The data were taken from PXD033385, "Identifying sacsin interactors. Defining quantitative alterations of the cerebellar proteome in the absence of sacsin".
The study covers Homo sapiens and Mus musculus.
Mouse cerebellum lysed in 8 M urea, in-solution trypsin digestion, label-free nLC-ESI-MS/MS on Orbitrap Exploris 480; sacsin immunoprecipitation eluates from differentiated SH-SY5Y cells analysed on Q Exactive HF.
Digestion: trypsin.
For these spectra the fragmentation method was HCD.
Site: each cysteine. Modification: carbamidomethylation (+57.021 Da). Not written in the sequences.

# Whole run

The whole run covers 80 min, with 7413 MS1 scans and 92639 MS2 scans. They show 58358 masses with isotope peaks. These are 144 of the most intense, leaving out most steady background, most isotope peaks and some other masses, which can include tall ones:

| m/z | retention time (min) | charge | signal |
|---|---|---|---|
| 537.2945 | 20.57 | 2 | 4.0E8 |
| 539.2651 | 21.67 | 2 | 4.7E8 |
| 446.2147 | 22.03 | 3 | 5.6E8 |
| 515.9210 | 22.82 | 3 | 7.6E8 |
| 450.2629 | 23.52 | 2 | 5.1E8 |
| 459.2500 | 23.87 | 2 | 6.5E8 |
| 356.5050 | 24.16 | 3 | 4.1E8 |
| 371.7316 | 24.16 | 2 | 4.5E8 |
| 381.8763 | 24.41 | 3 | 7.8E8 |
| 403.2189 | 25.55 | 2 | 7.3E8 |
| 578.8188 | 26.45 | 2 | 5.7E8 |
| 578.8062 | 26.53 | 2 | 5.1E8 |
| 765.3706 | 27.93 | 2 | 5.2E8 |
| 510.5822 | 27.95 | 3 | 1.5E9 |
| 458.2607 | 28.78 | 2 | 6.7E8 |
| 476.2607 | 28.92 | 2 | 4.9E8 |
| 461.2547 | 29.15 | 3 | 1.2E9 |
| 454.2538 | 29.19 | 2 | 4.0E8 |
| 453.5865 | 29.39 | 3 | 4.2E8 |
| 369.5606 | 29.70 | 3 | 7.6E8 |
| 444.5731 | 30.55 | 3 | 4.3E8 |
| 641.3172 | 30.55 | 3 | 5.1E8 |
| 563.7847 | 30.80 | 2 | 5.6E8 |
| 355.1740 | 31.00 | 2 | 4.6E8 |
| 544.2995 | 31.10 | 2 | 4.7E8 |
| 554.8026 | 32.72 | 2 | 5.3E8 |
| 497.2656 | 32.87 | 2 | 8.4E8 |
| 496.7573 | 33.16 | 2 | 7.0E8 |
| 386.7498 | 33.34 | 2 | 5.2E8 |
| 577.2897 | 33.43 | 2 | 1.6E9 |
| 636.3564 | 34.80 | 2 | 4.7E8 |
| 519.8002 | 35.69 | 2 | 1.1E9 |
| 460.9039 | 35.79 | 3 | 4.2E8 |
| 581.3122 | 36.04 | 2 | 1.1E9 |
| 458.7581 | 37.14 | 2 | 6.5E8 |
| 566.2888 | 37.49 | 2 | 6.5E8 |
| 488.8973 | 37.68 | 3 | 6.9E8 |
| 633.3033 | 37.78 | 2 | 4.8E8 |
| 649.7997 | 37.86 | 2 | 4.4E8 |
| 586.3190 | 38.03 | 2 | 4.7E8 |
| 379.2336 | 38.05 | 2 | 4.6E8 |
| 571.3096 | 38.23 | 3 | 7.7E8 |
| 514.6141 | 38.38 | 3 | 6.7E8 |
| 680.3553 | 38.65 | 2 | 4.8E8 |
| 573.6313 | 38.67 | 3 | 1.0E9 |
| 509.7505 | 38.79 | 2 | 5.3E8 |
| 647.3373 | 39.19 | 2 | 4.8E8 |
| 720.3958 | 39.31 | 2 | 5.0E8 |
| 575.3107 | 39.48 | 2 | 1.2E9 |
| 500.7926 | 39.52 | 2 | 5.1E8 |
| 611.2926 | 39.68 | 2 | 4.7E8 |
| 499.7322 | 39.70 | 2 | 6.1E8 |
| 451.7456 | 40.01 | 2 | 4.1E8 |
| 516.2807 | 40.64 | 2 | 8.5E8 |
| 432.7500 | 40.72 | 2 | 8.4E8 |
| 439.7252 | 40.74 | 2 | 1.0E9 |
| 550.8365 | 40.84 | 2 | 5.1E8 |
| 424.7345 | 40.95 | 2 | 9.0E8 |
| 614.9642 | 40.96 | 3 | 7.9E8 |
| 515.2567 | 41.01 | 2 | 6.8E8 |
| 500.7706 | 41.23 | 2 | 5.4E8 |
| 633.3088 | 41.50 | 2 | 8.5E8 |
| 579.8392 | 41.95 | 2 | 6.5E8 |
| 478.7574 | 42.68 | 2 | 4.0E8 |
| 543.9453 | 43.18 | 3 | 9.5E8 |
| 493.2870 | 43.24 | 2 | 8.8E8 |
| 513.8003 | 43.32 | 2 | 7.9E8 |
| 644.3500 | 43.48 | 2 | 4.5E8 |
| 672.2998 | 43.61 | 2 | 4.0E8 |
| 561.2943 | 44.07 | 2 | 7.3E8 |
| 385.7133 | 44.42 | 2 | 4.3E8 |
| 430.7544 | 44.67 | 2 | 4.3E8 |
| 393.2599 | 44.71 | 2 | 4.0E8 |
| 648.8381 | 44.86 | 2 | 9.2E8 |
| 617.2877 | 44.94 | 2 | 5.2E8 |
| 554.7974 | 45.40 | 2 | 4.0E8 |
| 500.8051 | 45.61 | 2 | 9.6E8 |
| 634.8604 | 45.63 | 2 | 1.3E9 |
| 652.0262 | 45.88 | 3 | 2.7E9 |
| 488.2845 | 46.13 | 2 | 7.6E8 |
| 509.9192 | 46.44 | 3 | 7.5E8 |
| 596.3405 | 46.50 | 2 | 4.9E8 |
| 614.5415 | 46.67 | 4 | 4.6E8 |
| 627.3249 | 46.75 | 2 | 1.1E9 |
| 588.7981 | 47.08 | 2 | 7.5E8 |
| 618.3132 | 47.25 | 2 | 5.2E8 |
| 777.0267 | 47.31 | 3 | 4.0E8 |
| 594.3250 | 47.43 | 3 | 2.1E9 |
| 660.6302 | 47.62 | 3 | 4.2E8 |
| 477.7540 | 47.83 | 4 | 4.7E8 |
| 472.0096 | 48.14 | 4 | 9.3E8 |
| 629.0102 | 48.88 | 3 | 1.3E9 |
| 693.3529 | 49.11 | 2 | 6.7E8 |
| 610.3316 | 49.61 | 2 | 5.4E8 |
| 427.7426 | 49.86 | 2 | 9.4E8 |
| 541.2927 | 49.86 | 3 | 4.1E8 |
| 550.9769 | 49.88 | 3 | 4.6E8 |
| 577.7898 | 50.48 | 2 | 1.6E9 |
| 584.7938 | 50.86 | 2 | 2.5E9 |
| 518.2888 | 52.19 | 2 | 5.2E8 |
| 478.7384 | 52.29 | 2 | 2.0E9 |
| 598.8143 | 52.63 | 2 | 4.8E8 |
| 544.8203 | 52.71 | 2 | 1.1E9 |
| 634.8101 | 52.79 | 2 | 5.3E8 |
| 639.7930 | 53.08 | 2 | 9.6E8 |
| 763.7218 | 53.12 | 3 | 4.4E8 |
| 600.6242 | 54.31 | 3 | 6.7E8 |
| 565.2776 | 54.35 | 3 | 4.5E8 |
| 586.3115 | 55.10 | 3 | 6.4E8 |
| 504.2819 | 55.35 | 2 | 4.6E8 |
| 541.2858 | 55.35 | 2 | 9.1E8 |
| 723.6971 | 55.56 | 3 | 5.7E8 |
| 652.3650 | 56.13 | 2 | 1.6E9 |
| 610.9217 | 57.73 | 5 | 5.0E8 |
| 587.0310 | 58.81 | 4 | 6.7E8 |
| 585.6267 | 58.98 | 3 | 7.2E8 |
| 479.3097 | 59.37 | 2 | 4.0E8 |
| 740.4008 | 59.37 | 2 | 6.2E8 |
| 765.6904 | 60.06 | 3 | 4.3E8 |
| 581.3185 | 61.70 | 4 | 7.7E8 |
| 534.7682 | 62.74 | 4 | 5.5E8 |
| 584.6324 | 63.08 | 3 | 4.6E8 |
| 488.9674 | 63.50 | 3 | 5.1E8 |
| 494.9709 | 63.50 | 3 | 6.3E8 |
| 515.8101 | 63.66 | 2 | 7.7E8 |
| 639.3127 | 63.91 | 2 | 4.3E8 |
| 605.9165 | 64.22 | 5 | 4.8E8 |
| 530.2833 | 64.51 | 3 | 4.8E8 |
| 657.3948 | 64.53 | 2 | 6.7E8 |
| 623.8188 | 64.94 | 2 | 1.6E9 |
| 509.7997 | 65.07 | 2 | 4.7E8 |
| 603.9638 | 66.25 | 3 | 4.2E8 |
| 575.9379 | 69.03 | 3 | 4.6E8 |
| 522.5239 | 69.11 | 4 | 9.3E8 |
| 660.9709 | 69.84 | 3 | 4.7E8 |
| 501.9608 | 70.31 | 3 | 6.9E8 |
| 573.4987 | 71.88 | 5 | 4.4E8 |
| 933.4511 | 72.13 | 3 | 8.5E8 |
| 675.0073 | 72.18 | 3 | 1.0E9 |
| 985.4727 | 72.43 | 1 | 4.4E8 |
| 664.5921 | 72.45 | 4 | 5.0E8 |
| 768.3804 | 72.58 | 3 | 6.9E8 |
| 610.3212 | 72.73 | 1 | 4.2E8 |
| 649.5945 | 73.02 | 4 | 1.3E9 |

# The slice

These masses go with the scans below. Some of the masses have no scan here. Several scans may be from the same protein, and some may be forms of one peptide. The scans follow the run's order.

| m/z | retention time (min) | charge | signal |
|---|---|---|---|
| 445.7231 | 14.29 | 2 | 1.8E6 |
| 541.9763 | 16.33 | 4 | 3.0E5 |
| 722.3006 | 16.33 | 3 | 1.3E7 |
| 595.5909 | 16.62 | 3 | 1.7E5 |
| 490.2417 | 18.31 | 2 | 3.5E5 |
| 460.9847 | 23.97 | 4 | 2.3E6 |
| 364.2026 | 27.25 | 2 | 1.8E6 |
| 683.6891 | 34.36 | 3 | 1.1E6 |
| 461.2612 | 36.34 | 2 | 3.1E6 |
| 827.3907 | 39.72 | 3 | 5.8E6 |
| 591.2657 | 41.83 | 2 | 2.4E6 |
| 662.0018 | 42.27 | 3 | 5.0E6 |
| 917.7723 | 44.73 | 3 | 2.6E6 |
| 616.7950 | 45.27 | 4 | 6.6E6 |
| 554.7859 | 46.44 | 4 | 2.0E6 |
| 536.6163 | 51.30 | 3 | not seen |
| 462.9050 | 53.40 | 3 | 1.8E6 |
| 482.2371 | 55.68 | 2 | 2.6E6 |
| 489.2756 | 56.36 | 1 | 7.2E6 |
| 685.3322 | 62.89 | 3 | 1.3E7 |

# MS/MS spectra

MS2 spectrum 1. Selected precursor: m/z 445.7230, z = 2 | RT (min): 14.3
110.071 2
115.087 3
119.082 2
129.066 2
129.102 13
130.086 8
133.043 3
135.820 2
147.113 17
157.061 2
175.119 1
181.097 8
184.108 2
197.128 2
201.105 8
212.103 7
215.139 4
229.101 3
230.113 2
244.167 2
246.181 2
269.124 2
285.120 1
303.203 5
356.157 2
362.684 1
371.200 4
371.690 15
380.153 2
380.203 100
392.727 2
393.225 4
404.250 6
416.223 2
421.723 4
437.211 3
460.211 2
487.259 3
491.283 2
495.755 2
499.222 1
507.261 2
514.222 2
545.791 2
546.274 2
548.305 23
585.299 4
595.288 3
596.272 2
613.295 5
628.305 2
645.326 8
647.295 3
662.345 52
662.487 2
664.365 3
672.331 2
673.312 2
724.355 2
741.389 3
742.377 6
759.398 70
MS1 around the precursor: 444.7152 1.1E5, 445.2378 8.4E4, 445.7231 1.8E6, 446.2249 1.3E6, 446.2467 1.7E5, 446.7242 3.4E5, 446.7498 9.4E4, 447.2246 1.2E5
Ranking:
1. MPNGSTGVK (99%)
Fragment assignments: 380.20 [y8^2]; 759.40 [y8]; 662.35 [y7]; 548.31 [y6]; 147.11 [y1]; 371.69 [y8-NH3^2]; 129.10 [y1-H2O]; 130.09 [y1-NH3]; 645.33 [y7-NH3]; 201.11 [a2]; 212.10 [internal-PN]; 742.38 [y8-NH3]; 404.25 [y4]; 303.20 [y3]; 371.20 [y8-H2O^2]; 437.21 [p-NH3^2]; 741.39 [y8-H2O]; 229.10 [b2]; 514.22 [internal-PNGSTG]; 246.18 [y2]; 269.12 [internal-PNG]; 491.28 [y5]; 184.11 [internal-PN-CO]; 356.16 [internal-PNGS]

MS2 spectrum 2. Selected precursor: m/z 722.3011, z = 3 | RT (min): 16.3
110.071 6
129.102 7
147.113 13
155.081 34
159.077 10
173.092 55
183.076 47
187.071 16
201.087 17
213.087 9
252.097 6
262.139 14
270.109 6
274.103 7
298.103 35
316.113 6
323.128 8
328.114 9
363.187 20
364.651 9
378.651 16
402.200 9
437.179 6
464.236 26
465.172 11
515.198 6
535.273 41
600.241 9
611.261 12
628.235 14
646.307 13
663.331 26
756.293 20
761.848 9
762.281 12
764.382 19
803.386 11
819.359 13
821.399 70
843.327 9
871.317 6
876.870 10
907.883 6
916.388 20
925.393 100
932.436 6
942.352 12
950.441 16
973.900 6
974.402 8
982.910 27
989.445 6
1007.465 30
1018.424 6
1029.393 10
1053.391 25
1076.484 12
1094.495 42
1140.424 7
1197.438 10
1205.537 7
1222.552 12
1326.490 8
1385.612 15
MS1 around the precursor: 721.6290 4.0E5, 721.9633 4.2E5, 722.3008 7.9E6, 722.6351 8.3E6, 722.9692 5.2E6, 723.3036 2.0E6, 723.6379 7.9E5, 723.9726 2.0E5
Ranking:
1. EADPDDHYQSGEGTQATTDK (99%)
Fragment assignments: 925.39 [y17^2]; 821.40 [y8]; 173.09 [a2]; 183.08 [b2-H2O]; 1094.50 [y11]; 535.27 [y5]; 298.10 [b3-H2O]; 1007.47 [y10]; 982.91 [y18^2]; 464.24 [y4]; 663.33 [y6]; 1053.39 [b9-H2O]; 916.39 [y17-H2O^2]; 363.19 [y3]; 756.29 [internal-PDDHYQ]; 764.38 [y7]; 201.09 [b2]; 187.07 [internal-AD]; 950.44 [y9]; 1385.61 [y13]; 628.24 [internal-PDDHY]; 262.14 [y2]; 646.31 [y6-NH3]; 147.11 [y1]; 819.36 [y15^2]; 1222.55 [y12]; 1076.48 [y11-H2O]; 803.39 [y8-H2O]; 465.17 [internal-PDDH]; 159.08 [internal-GT]; 876.87 [y16^2]; 1197.44 [b11-H2O]; 402.20 [y8-H2O^2]; 213.09 [internal-DP]; 761.85 [y14^2]; 328.11 [internal-DPD]; 974.40 [y18-NH3^2]; 1326.49 [b12-H2O]; 129.10 [y1-H2O]; 1140.42 [b10-H2O]; 274.10 [internal-SGE]; 1205.54 [y12-NH3]; 316.11 [b3]; 110.07 [Imm-H]; 1018.42 [y19^2]; 973.90 [y18-H2O^2]; 932.44 [y9-H2O]; 989.45 [y10-H2O]

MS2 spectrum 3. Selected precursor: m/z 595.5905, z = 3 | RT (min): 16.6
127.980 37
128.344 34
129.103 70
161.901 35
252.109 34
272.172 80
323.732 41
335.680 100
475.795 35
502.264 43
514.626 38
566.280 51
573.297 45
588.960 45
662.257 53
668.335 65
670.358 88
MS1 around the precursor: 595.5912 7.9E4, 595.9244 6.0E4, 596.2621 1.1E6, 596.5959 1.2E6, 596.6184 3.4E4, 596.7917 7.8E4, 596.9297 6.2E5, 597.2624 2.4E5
Ranking: unassigned

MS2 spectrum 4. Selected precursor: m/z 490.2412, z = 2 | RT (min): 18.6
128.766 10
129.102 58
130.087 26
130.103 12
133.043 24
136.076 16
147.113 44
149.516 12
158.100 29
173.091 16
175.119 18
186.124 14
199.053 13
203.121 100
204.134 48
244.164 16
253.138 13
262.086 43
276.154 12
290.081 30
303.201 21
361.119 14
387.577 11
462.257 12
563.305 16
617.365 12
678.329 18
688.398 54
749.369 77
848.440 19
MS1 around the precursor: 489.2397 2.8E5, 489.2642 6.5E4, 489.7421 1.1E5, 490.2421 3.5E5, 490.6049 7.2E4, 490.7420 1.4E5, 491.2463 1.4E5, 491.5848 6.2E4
Ranking:
1. MVADTSEVK (99%)
Fragment assignments: 203.12 [a2]; 749.37 [y7]; 129.10 [y1-H2O]; 147.11 [y1]; 130.09 [y1-NH3]; 848.44 [y8]; 678.33 [y6]; 563.31 [y5]; 462.26 [y4]

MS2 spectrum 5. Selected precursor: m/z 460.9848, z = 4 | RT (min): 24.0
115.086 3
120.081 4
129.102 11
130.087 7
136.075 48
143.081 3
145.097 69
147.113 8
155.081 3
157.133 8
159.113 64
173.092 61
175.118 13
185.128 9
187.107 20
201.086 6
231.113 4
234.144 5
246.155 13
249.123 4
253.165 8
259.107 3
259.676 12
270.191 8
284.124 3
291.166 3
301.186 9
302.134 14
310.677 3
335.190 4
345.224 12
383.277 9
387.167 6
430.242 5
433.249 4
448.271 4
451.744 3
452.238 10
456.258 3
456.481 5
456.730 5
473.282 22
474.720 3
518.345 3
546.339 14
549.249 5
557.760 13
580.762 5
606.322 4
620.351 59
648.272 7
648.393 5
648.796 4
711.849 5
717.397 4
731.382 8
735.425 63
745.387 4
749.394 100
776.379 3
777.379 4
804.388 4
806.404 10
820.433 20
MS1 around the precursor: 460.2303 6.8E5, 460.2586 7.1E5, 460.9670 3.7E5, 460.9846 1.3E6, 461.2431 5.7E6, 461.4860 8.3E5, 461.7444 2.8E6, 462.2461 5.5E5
Ranking:
1. LRIYYT(-18.01)TERDEQGSK (30%)
2. LRIYYTT(-18.01)ERDEQGSK (30%)
Fragment assignments for the first candidate: 136.08 [Imm-Y]; 546.34 [b4]; 557.76 [y10-H2O^2]; 129.10 [y1-H2O]; 383.28 [b3]; 270.19 [b2]; 147.11 [y1]; 253.17 [b2-NH3]; 130.09 [y1-NH3]; 456.48 [p-H2O^4]; 456.73 [p-NH3^4]; 234.14 [y2]; 711.85 [b11^2]; 804.39 [b13^2]; 518.35 [a4]; 474.72 [y8^2]; 291.17 [y3]

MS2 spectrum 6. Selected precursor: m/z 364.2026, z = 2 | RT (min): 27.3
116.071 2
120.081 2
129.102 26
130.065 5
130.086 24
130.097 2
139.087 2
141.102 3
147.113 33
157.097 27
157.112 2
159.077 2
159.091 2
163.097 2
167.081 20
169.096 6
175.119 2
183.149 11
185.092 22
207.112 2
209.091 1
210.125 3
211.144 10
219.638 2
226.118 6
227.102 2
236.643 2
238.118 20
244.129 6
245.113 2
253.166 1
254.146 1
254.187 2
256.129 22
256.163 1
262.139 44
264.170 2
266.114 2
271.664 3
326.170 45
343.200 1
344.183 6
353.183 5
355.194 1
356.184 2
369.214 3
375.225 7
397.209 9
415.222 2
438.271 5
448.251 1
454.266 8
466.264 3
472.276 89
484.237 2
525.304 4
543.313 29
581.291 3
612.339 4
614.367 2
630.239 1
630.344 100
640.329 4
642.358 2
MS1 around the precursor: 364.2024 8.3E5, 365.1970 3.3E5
Ranking:
1. PSAPLDK (99%)
Fragment assignments: 630.34 [y6]; 472.28 [y4]; 326.17 [internal-PLD]; 262.14 [y2]; 147.11 [y1]; 543.31 [y5]; 157.10 [a2]; 129.10 [y1-H2O]; 130.09 [y1-NH3]; 256.13 [b3]; 185.09 [b2]; 167.08 [b2-H2O]; 238.12 [b3-H2O]; 183.15 [internal-PL-CO]; 211.14 [internal-PL]; 397.21 [internal-APLD]; 454.27 [y4-H2O]; 375.23 [y3]; 244.13 [y2-H2O]; 169.10 [internal-AP]; 353.18 [b4]; 438.27 [a5]; 612.34 [y6-H2O]; 525.30 [y5-H2O]; 581.29 [b6]; 141.10 [internal-AP-CO]; 466.26 [b5]; 369.21 [internal-SAPL]; 236.64 [y4^2]; 245.11 [y2-NH3]; 159.08 [internal-SA]; 448.25 [b5-H2O]; 355.19 [p-H2O^2]

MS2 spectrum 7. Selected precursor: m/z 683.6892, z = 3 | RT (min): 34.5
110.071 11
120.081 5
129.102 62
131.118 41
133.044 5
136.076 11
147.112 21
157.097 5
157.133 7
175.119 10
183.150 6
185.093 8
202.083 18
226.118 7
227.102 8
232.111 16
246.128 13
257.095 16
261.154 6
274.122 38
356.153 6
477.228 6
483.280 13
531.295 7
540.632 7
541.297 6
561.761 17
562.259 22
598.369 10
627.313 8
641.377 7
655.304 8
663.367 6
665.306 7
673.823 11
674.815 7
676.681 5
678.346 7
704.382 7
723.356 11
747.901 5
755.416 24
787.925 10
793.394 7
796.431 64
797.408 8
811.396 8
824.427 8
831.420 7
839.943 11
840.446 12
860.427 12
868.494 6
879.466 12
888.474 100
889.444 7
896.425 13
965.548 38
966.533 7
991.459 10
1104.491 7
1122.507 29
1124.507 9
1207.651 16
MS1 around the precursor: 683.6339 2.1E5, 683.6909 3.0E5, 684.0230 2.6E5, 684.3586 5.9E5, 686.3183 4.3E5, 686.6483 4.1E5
Ranking:
1. LCPSPSSLGGQPLGGPGSRPK (99%)
Fragment assignments: 888.47 [y19^2]; 796.43 [y17^2]; 129.10 [y1-H2O]; 274.12 [b2]; 965.55 [y10]; 755.42 [y8]; 147.11 [y1]; 1207.65 [y13]; 246.13 [a2]; 483.28 [y10^2]; 840.45 [y18^2 iso1]; 879.47 [y19-H2O^2]; 839.94 [y18^2]; 787.93 [y17-NH3^2]; 185.09 [internal-PS]; 831.42 [y18-NH3^2]; 226.12 [internal-QP]; 704.38 [y15^2]; 641.38 [y6]; 868.49 [y9]; 747.90 [y16^2]; 133.04 [Imm-C(cam)]; 157.10 [internal-PS-CO]

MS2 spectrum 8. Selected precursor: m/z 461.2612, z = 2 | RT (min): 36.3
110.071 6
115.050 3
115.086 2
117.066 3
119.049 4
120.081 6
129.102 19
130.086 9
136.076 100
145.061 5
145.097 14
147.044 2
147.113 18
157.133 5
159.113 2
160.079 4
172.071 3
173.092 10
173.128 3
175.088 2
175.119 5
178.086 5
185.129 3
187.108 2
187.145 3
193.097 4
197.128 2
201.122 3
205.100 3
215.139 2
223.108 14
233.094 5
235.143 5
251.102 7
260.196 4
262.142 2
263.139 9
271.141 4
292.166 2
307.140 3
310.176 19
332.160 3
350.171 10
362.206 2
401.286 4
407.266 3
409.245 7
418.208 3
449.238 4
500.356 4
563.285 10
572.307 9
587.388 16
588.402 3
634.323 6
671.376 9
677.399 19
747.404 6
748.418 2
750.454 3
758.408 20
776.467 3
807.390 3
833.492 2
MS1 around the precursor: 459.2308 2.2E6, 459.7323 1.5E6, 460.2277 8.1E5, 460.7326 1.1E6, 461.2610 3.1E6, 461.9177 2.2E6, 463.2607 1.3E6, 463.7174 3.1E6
Ranking:
1. GGGYSVLIR (99%)
Fragment assignments: 136.08 [Imm-Y]; 587.39 [y5]; 350.17 [internal-YSV]; 747.40 [b8]; 634.32 [b7]; 175.12 [y1]; 500.36 [y4]; 401.29 [y3]; 332.16 [internal-YSV-H2O]; 115.05 [b2]; 172.07 [b3]; 750.45 [y6]

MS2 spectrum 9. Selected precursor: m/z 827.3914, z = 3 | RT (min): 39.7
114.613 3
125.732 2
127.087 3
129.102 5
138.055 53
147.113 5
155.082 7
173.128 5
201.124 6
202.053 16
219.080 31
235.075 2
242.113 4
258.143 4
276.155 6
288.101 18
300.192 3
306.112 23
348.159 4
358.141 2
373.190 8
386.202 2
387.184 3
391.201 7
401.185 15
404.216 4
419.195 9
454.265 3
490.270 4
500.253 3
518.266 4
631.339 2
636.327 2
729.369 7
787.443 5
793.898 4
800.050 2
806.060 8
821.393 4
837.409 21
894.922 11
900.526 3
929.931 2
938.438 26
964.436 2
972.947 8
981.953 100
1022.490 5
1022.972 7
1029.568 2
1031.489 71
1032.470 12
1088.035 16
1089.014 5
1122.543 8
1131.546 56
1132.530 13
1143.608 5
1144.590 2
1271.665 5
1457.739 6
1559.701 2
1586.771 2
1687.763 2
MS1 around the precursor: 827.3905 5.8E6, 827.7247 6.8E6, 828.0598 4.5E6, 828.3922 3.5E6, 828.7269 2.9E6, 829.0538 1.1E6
Ranking:
1. AM(+15.99)SLVSSDSEGEQNELRNLQEK (99%)
Fragment assignments: 981.95 [y17^2]; 1031.49 [y18^2]; 1131.55 [y20^2]; 219.08 [b2]; 938.44 [y16^2]; 306.11 [b3]; 837.41 [y14^2]; 288.10 [b3-H2O]; 1088.04 [y19^2]; 401.19 [b4-H2O]; 894.92 [y15^2]; 419.20 [b4]; 1122.54 [y20-H2O^2]; 806.06 [p-CH4SO^3]; 972.95 [y17-H2O^2]; 391.20 [a4]; 729.37 [y12^2]; 1022.97 [y18-NH3^2]; 155.08 [b2-CH4SO]; 201.12 [internal-SL]; 1457.74 [y12]; 276.16 [y2]; 1022.49 [y18-H2O^2]; 147.11 [y1]; 1271.67 [y10]; 129.10 [y1-H2O]; 787.44 [y6]; 1143.61 [y9]; 173.13 [internal-SL-CO]; 242.11 [b3-CH4SO]; 490.27 [a5]; 404.22 [y3]; 348.16 [internal-M(+15.99)SL]; 793.90 [y13^2]; 258.14 [y2-H2O]; 821.39 [p-H2O^3]; 518.27 [b5]; 900.53 [y7]; 387.18 [y3-NH3]; 500.25 [b5-H2O]; 300.19 [internal-SLV]; 454.27 [b5-CH4SO]; 929.93 [y16-NH3^2]; 235.08 [internal-M(+15.99)S]; 631.34 [y5]; 1029.57 [y8]; 386.20 [y3-H2O]; 1586.77 [y13]

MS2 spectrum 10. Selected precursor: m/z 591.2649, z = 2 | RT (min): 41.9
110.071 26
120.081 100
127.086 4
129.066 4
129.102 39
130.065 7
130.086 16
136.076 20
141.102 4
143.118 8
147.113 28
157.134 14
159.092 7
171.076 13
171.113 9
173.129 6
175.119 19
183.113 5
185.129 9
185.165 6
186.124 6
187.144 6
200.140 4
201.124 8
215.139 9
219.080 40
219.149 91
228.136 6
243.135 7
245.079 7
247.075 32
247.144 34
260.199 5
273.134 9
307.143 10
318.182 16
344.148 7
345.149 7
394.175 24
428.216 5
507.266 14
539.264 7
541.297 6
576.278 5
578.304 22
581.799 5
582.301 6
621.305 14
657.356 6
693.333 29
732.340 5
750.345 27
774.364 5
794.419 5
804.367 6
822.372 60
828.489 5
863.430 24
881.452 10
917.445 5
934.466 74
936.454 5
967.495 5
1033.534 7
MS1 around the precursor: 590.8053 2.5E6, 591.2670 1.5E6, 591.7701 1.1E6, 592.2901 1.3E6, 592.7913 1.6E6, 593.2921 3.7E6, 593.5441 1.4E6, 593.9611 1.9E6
Ranking:
1. DMIEDAGFQR (99%)
Fragment assignments: 120.08 [Imm-F]; 822.37 [y7]; 219.08 [a2]; 247.08 [b2]; 693.33 [y6]; 578.30 [y5]; 175.12 [y1]; 507.27 [y4]; 804.37 [y7-H2O]; 917.45 [y8-H2O]
Probably mixed in: FVALENISCK, 2+, precursor 590.81. Ions: 147.11 [y1]; 247.14 [b2]; 307.14 [y2]; 318.18 [b3]; 394.18 [y3]; 621.31 [y5]; 750.35 [y6]; 863.43 [y7]; 934.47 [y8]; 1033.53 [y9]

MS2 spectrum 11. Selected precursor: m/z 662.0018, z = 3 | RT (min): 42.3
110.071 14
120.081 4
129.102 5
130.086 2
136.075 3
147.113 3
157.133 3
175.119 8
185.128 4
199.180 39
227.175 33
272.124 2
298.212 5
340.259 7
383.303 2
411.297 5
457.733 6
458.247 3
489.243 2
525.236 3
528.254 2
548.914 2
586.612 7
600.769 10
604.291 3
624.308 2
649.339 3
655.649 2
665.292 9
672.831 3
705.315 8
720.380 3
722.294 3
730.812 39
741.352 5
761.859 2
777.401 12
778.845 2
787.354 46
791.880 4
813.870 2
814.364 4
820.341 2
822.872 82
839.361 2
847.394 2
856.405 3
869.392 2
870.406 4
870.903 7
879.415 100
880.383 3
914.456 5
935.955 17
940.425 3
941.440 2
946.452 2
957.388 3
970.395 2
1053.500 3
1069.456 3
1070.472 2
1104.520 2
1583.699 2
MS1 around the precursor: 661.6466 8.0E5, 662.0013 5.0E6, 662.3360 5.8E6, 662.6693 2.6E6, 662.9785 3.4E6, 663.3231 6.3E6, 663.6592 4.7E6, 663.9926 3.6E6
Ranking:
1. LLLAIMESRHDSENAER (70%)
2. LLLALMESRHDSENAER (30%)
Fragment assignments for the first candidate: 879.42 [y15^2]; 822.87 [y14^2]; 787.35 [y13^2]; 730.81 [y12^2]; 199.18 [a2]; 227.18 [b2]; 935.96 [y16^2]; 110.07 [Imm-H]; 600.77 [y10^2]; 665.29 [y11^2]; 705.32 [y6]; 175.12 [y1]; 340.26 [b3]; 586.61 [y15^3]; 870.90 [y15-NH3^2]; 411.30 [b4]; 298.21 [internal-LLA]; 185.13 [internal-LA]; 870.41 [y15-H2O^2]; 814.36 [y14-NH3^2]; 157.13 [internal-LA-CO]; 722.29 [y12-NH3^2]; 813.87 [y14-H2O^2]; 820.34 [y7]; 624.31 [y16^3]; 778.85 [y13-NH3^2]; 383.30 [a4]; 548.91 [y14^3]; 489.24 [y4]

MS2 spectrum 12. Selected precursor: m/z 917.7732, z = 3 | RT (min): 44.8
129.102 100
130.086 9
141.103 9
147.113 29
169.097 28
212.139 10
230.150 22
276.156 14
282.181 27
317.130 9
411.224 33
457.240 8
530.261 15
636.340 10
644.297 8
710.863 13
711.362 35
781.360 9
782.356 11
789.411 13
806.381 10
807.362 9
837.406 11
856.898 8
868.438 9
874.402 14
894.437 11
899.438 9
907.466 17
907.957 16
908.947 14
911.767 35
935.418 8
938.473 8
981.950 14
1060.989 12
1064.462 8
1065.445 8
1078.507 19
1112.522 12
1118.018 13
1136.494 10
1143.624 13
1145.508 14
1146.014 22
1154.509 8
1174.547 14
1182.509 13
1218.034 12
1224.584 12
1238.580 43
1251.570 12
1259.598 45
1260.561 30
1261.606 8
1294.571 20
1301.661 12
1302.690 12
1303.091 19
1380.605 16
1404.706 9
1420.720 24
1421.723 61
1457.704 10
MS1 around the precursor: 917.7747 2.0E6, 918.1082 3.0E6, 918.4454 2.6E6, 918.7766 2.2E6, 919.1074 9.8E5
Compared with scan 9, this peptide measures about 271.15 Da heavier. Shared peaks include scan 9's y1, y2, y9, y14^2 and y17^2. Shifted by that mass: that scan's b5 to 789.41 (b7 here).
Ranking:
1. MRAMSLVSSDSEGEQNELRNLQEK (90%)
Fragment assignments: 129.10 [y1-H2O]; 1238.58 [b22^2]; 911.77 [p-H2O^3]; 147.11 [y1]; 1294.57 [b12]; 1078.51 [b10]; 1303.09 [b23^2]; 981.95 [y17^2]; 1174.55 [b21^2]; 276.16 [y2]; 1143.62 [y9]; 789.41 [b7]; 1118.02 [b20^2]; 1060.99 [b19^2]; 837.41 [y14^2]; 636.34 [y10^2]; 130.09 [y1-NH3]

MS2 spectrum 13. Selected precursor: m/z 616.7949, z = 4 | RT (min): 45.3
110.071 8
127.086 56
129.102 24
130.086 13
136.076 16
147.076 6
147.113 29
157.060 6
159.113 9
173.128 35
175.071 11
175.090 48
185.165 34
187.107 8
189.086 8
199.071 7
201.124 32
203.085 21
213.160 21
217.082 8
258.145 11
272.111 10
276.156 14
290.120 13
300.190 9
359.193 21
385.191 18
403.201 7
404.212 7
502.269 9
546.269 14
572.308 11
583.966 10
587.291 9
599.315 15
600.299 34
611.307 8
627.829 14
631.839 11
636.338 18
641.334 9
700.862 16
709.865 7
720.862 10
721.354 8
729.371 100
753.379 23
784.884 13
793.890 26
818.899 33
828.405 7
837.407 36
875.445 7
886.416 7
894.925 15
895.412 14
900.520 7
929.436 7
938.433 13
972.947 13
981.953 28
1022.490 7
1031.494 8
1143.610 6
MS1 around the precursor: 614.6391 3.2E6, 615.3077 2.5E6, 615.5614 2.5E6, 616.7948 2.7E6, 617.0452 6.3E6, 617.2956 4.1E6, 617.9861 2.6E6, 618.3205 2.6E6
Compared with scan 9, the neutral mass is about 16.00 Da lighter. Shared peaks include that scan's y9, y12^2, y13^2, y14^2, y15^2, y16^2, y17^2 and y18^2. Shifted by that mass: scan 9's b4 to 403.20, b5 to 502.27.
Ranking:
1. AMSLVSSDSEGEQNELRNLQEK (99%)
Fragment assignments: 729.37 [y12^2]; 175.09 [a2]; 837.41 [y14^2]; 173.13 [internal-SL-CO]; 185.17 [internal-LV-CO]; 201.12 [internal-SL]; 147.11 [y1]; 981.95 [y17^2]; 793.89 [y13^2]; 129.10 [y1-H2O]; 213.16 [internal-LV]; 203.09 [b2]; 636.34 [y10^2]; 385.19 [b4-H2O]; 700.86 [y11^2]; 894.93 [y15^2]; 627.83 [y10-NH3^2]; 276.16 [y2]; 130.09 [y1-NH3]; 972.95 [y17-H2O^2]; 938.43 [y16^2]; 290.12 [b3]; 784.88 [y13-H2O^2]; 258.15 [y2-H2O]; 572.31 [y9^2]; 175.07 [internal-SS]; 720.86 [y12-NH3^2]; 300.19 [internal-SLV]; 159.11 [internal-VS-CO]; 502.27 [b5]; 217.08 [internal-SE]; 1031.49 [y18^2]; 187.11 [internal-VS]; 189.09 [internal-SE-CO]; 199.07 [internal-SE-H2O]; 929.44 [y16-H2O^2]; 828.41 [y14-H2O^2]; 403.20 [b4]; 1022.49 [y18-H2O^2]; 886.42 [y15-NH3^2]; 404.21 [y3]; 900.52 [y7]; 157.06 [internal-SS-H2O]; 147.08 [internal-SS-CO]; 1143.61 [y9]

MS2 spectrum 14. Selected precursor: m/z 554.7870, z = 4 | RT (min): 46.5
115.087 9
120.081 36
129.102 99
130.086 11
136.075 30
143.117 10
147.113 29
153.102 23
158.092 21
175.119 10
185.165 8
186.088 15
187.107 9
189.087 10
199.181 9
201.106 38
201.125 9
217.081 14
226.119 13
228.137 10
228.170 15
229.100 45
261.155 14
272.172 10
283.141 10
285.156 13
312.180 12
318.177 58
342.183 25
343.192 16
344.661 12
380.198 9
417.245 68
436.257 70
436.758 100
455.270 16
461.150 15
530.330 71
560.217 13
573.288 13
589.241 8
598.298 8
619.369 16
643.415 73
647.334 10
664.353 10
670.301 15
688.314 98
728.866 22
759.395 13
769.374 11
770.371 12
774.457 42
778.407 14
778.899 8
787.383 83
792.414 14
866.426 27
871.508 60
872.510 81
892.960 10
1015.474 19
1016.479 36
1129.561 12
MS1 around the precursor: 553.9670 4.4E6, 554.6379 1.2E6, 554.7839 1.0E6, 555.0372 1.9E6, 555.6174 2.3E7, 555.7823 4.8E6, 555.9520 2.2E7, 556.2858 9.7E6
Ranking:
1. NAVFTQVYEGLKPSDKYEK (98%)
Fragment assignments: 129.10 [y1-H2O]; 120.08 [Imm-F]; 136.08 [Imm-Y]; 147.11 [y1]; 866.43 [y7]; 728.87 [y12^2]; 158.09 [a2]; 186.09 [b2]; 778.41 [y13^2]; 285.16 [b3]; 759.40 [b14-NH3^2]; 769.37 [y6]; 130.09 [y1-NH3]; 647.33 [y11^2]; 892.96 [y15^2]

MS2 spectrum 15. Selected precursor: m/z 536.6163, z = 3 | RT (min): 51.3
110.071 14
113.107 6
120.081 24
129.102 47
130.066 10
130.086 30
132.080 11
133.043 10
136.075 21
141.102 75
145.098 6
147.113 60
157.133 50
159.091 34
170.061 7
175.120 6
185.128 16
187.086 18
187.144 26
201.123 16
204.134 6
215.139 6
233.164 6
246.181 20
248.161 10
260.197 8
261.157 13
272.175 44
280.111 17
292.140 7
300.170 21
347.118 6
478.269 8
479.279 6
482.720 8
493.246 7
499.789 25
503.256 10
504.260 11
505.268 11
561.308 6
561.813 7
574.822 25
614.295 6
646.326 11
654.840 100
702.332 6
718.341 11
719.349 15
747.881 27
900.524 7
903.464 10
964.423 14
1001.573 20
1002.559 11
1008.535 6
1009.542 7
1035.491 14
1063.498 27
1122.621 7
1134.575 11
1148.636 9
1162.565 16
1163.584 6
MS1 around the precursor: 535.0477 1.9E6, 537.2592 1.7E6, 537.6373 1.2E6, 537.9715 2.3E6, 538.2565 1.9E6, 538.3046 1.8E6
Ranking:
1. LWCFTVDRGAGVVK (99%)
Fragment assignments: 654.84 [y12^2]; 147.11 [y1]; 129.10 [y1-H2O]; 272.18 [a2]; 159.09 [Imm-W]; 130.09 [y1-NH3]; 747.88 [y13^2]; 574.82 [y11^2]; 120.08 [Imm-F]; 300.17 [b2]; 246.18 [y2]; 1001.57 [y10]; 646.33 [y12-NH3^2]; 133.04 [Imm-C(cam)]; 1148.64 [y11]; 900.52 [y9]

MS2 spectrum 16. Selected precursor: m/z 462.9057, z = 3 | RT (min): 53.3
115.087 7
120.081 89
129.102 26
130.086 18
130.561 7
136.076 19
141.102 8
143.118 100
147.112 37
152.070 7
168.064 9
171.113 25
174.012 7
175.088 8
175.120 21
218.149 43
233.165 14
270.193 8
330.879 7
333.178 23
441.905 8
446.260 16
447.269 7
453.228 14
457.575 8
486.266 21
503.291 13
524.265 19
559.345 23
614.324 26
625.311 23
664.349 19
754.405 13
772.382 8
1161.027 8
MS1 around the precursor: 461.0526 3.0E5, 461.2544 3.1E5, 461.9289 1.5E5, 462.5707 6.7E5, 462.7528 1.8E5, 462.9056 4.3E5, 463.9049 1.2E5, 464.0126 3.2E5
Ranking: no reliable match
Seems to contain ions of: RISEQFTAMFR, 3+, precursor 462.57. Ions: 175.12 [y1]; 270.19 [b2]; 453.23 [y3]; 486.27 [b4]; 524.27 [y4]; 614.32 [b5]; 625.31 [y5]; 772.38 [y6]

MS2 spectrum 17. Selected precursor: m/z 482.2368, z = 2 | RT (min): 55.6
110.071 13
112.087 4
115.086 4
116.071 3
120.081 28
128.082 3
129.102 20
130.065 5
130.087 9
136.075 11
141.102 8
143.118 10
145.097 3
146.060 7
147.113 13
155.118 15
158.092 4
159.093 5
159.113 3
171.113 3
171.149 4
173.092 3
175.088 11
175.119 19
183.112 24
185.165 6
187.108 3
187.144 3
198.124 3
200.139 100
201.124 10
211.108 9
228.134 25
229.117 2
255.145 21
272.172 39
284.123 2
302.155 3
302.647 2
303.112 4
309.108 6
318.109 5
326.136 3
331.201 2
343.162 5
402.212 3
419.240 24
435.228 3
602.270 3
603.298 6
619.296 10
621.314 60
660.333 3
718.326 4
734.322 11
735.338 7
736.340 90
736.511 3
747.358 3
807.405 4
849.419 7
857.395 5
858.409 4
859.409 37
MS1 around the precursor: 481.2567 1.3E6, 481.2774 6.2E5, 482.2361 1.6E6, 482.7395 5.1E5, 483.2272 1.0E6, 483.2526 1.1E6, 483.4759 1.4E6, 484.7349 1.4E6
Ranking:
1. NLDW(+15.99)FPR (75%)
Fragment assignments: 200.14 [a2]; 736.34 [y5]; 621.31 [y4]; 272.17 [y2]; 120.08 [Imm-F]; 228.13 [b2]; 419.24 [y3]; 255.15 [y2-NH3]; 175.12 [y1]; 201.12 [internal-LD-CO]; 211.11 [b2-NH3]; 849.42 [y6]; 343.16 [b3]; 159.09 [Imm-W]; 318.11 [internal-DW(+15.99)]; 158.09 [y1-NH3]; 112.09 [Imm-R-NH3]; 718.33 [y5-H2O]; 402.21 [y3-NH3]; 326.14 [b3-NH3]; 302.65 [y4-NH3^2]; 229.12 [internal-LD]

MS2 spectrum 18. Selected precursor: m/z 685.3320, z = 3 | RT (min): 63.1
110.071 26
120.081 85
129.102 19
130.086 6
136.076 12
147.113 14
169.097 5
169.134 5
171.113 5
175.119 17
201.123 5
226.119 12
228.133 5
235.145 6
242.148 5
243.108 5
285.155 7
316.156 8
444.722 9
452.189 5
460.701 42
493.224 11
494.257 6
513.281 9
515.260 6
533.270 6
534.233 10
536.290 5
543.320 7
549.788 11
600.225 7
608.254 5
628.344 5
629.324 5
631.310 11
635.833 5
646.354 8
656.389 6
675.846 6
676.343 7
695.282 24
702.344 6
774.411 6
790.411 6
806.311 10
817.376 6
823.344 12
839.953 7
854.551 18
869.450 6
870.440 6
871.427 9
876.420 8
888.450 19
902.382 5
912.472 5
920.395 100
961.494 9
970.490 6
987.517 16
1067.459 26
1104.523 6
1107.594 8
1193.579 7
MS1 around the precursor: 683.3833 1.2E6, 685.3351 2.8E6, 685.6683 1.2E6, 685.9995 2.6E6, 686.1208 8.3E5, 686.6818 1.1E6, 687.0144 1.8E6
Ranking:
1. IGNFTIQNVFPQSDGDSSK (99%)
Fragment assignments: 920.40 [y9]; 120.08 [Imm-F]; 460.70 [y9^2]; 1067.46 [y10]; 695.28 [y7]; 888.45 [b8]; 129.10 [y1-H2O]; 987.52 [b9]; 147.11 [y1]; 823.34 [y8]; 226.12 [internal-PQ]; 493.22 [y5]; 534.23 [y10^2]; 806.31 [y8-NH3]; 871.43 [b8-NH3]; 876.42 [y16-H2O^2]; 646.35 [b6]; 285.16 [b3]; 600.23 [internal-PQSDGD]; 515.26 [b5-H2O]; 774.41 [b7]; 870.44 [b8-H2O]; 533.27 [b5]; 970.49 [b9-NH3]; 130.09 [y1-NH3]; 452.19 [y9-NH3^2]; 629.32 [b6-NH3]; 242.15 [internal-IQ]; 608.25 [y6]; 902.38 [y9-H2O]; 628.34 [b6-H2O]; 243.11 [internal-QN]; 171.11 [b2]

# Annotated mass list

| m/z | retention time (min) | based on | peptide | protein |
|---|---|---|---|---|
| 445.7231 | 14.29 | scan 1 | MPNGSTGVK | Hspa4l |
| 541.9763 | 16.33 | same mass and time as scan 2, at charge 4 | EADPDDHYQSGEGTQATTDK | Itpr1 |
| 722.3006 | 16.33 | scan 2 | EADPDDHYQSGEGTQATTDK | Itpr1 |
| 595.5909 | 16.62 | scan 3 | unlabelled | - |
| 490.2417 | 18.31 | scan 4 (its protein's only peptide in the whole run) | MVADTSEVK | Mab21l1 (rests on one peptide) |
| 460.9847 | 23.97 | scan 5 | LRIYYT(-18.01)TERDEQGSK (only a guess) | Itpr1, if the peptide is right |
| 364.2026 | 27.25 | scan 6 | PSAPLDK | Adh5 |
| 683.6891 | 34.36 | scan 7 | LCPSPSSLGGQPLGGPGSRPK | Cacna1g |
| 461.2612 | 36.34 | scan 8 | GGGYSVLIR | Trim32 |
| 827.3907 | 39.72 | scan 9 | AM(+15.99)SLVSSDSEGEQNELRNLQEK | Itpr1 |
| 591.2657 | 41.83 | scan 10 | DMIEDAGFQR | Coq5 |
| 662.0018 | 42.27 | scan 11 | LLLAIMESRHDSENAER (I or L uncertain) | Itpr1 (or a close relative) |
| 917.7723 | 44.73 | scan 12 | MRAMSLVSSDSEGEQNELRNLQEK | Itpr1 |
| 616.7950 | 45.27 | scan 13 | AMSLVSSDSEGEQNELRNLQEK | Itpr1 |
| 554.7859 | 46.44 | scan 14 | NAVFTQVYEGLKPSDKYEK | Hectd3 |
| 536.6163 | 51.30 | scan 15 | LWCFTVDRGAGVVK | Trim32 |
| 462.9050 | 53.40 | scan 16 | unlabelled | - |
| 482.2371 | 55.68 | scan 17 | NLDW(+15.99)FPR (uncertain) | Itpr1 (or a close relative), if the peptide is right |
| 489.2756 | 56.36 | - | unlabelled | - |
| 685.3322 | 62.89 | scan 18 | IGNFTIQNVFPQSDGDSSK | Hspa4l |

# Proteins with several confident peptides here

- Scans 1 and 18: 2 peptides of Heat shock 70 kDa protein 4L (Hspa4l, P48722). These scans cover residues 94-102 and 459-477 of its 838 residues.
- Scans 2, 9, 11, 12 and 13: 4 peptides of Inositol 1,4,5-trisphosphate-gated calcium channel ITPR1 (Itpr1, P11881). These scans cover residues 1932-1951, 2094-2110 and 2677-2700 of its 2749 residues. 1 of the peptides could also come from a close relative. Scans 5 and 17 may belong here too.
- Scans 8 and 15: 2 peptides of E3 ubiquitin-protein ligase TRIM32 (Trim32, Q8CH72). These scans cover residues 495-508 and 607-615 of its 655 residues.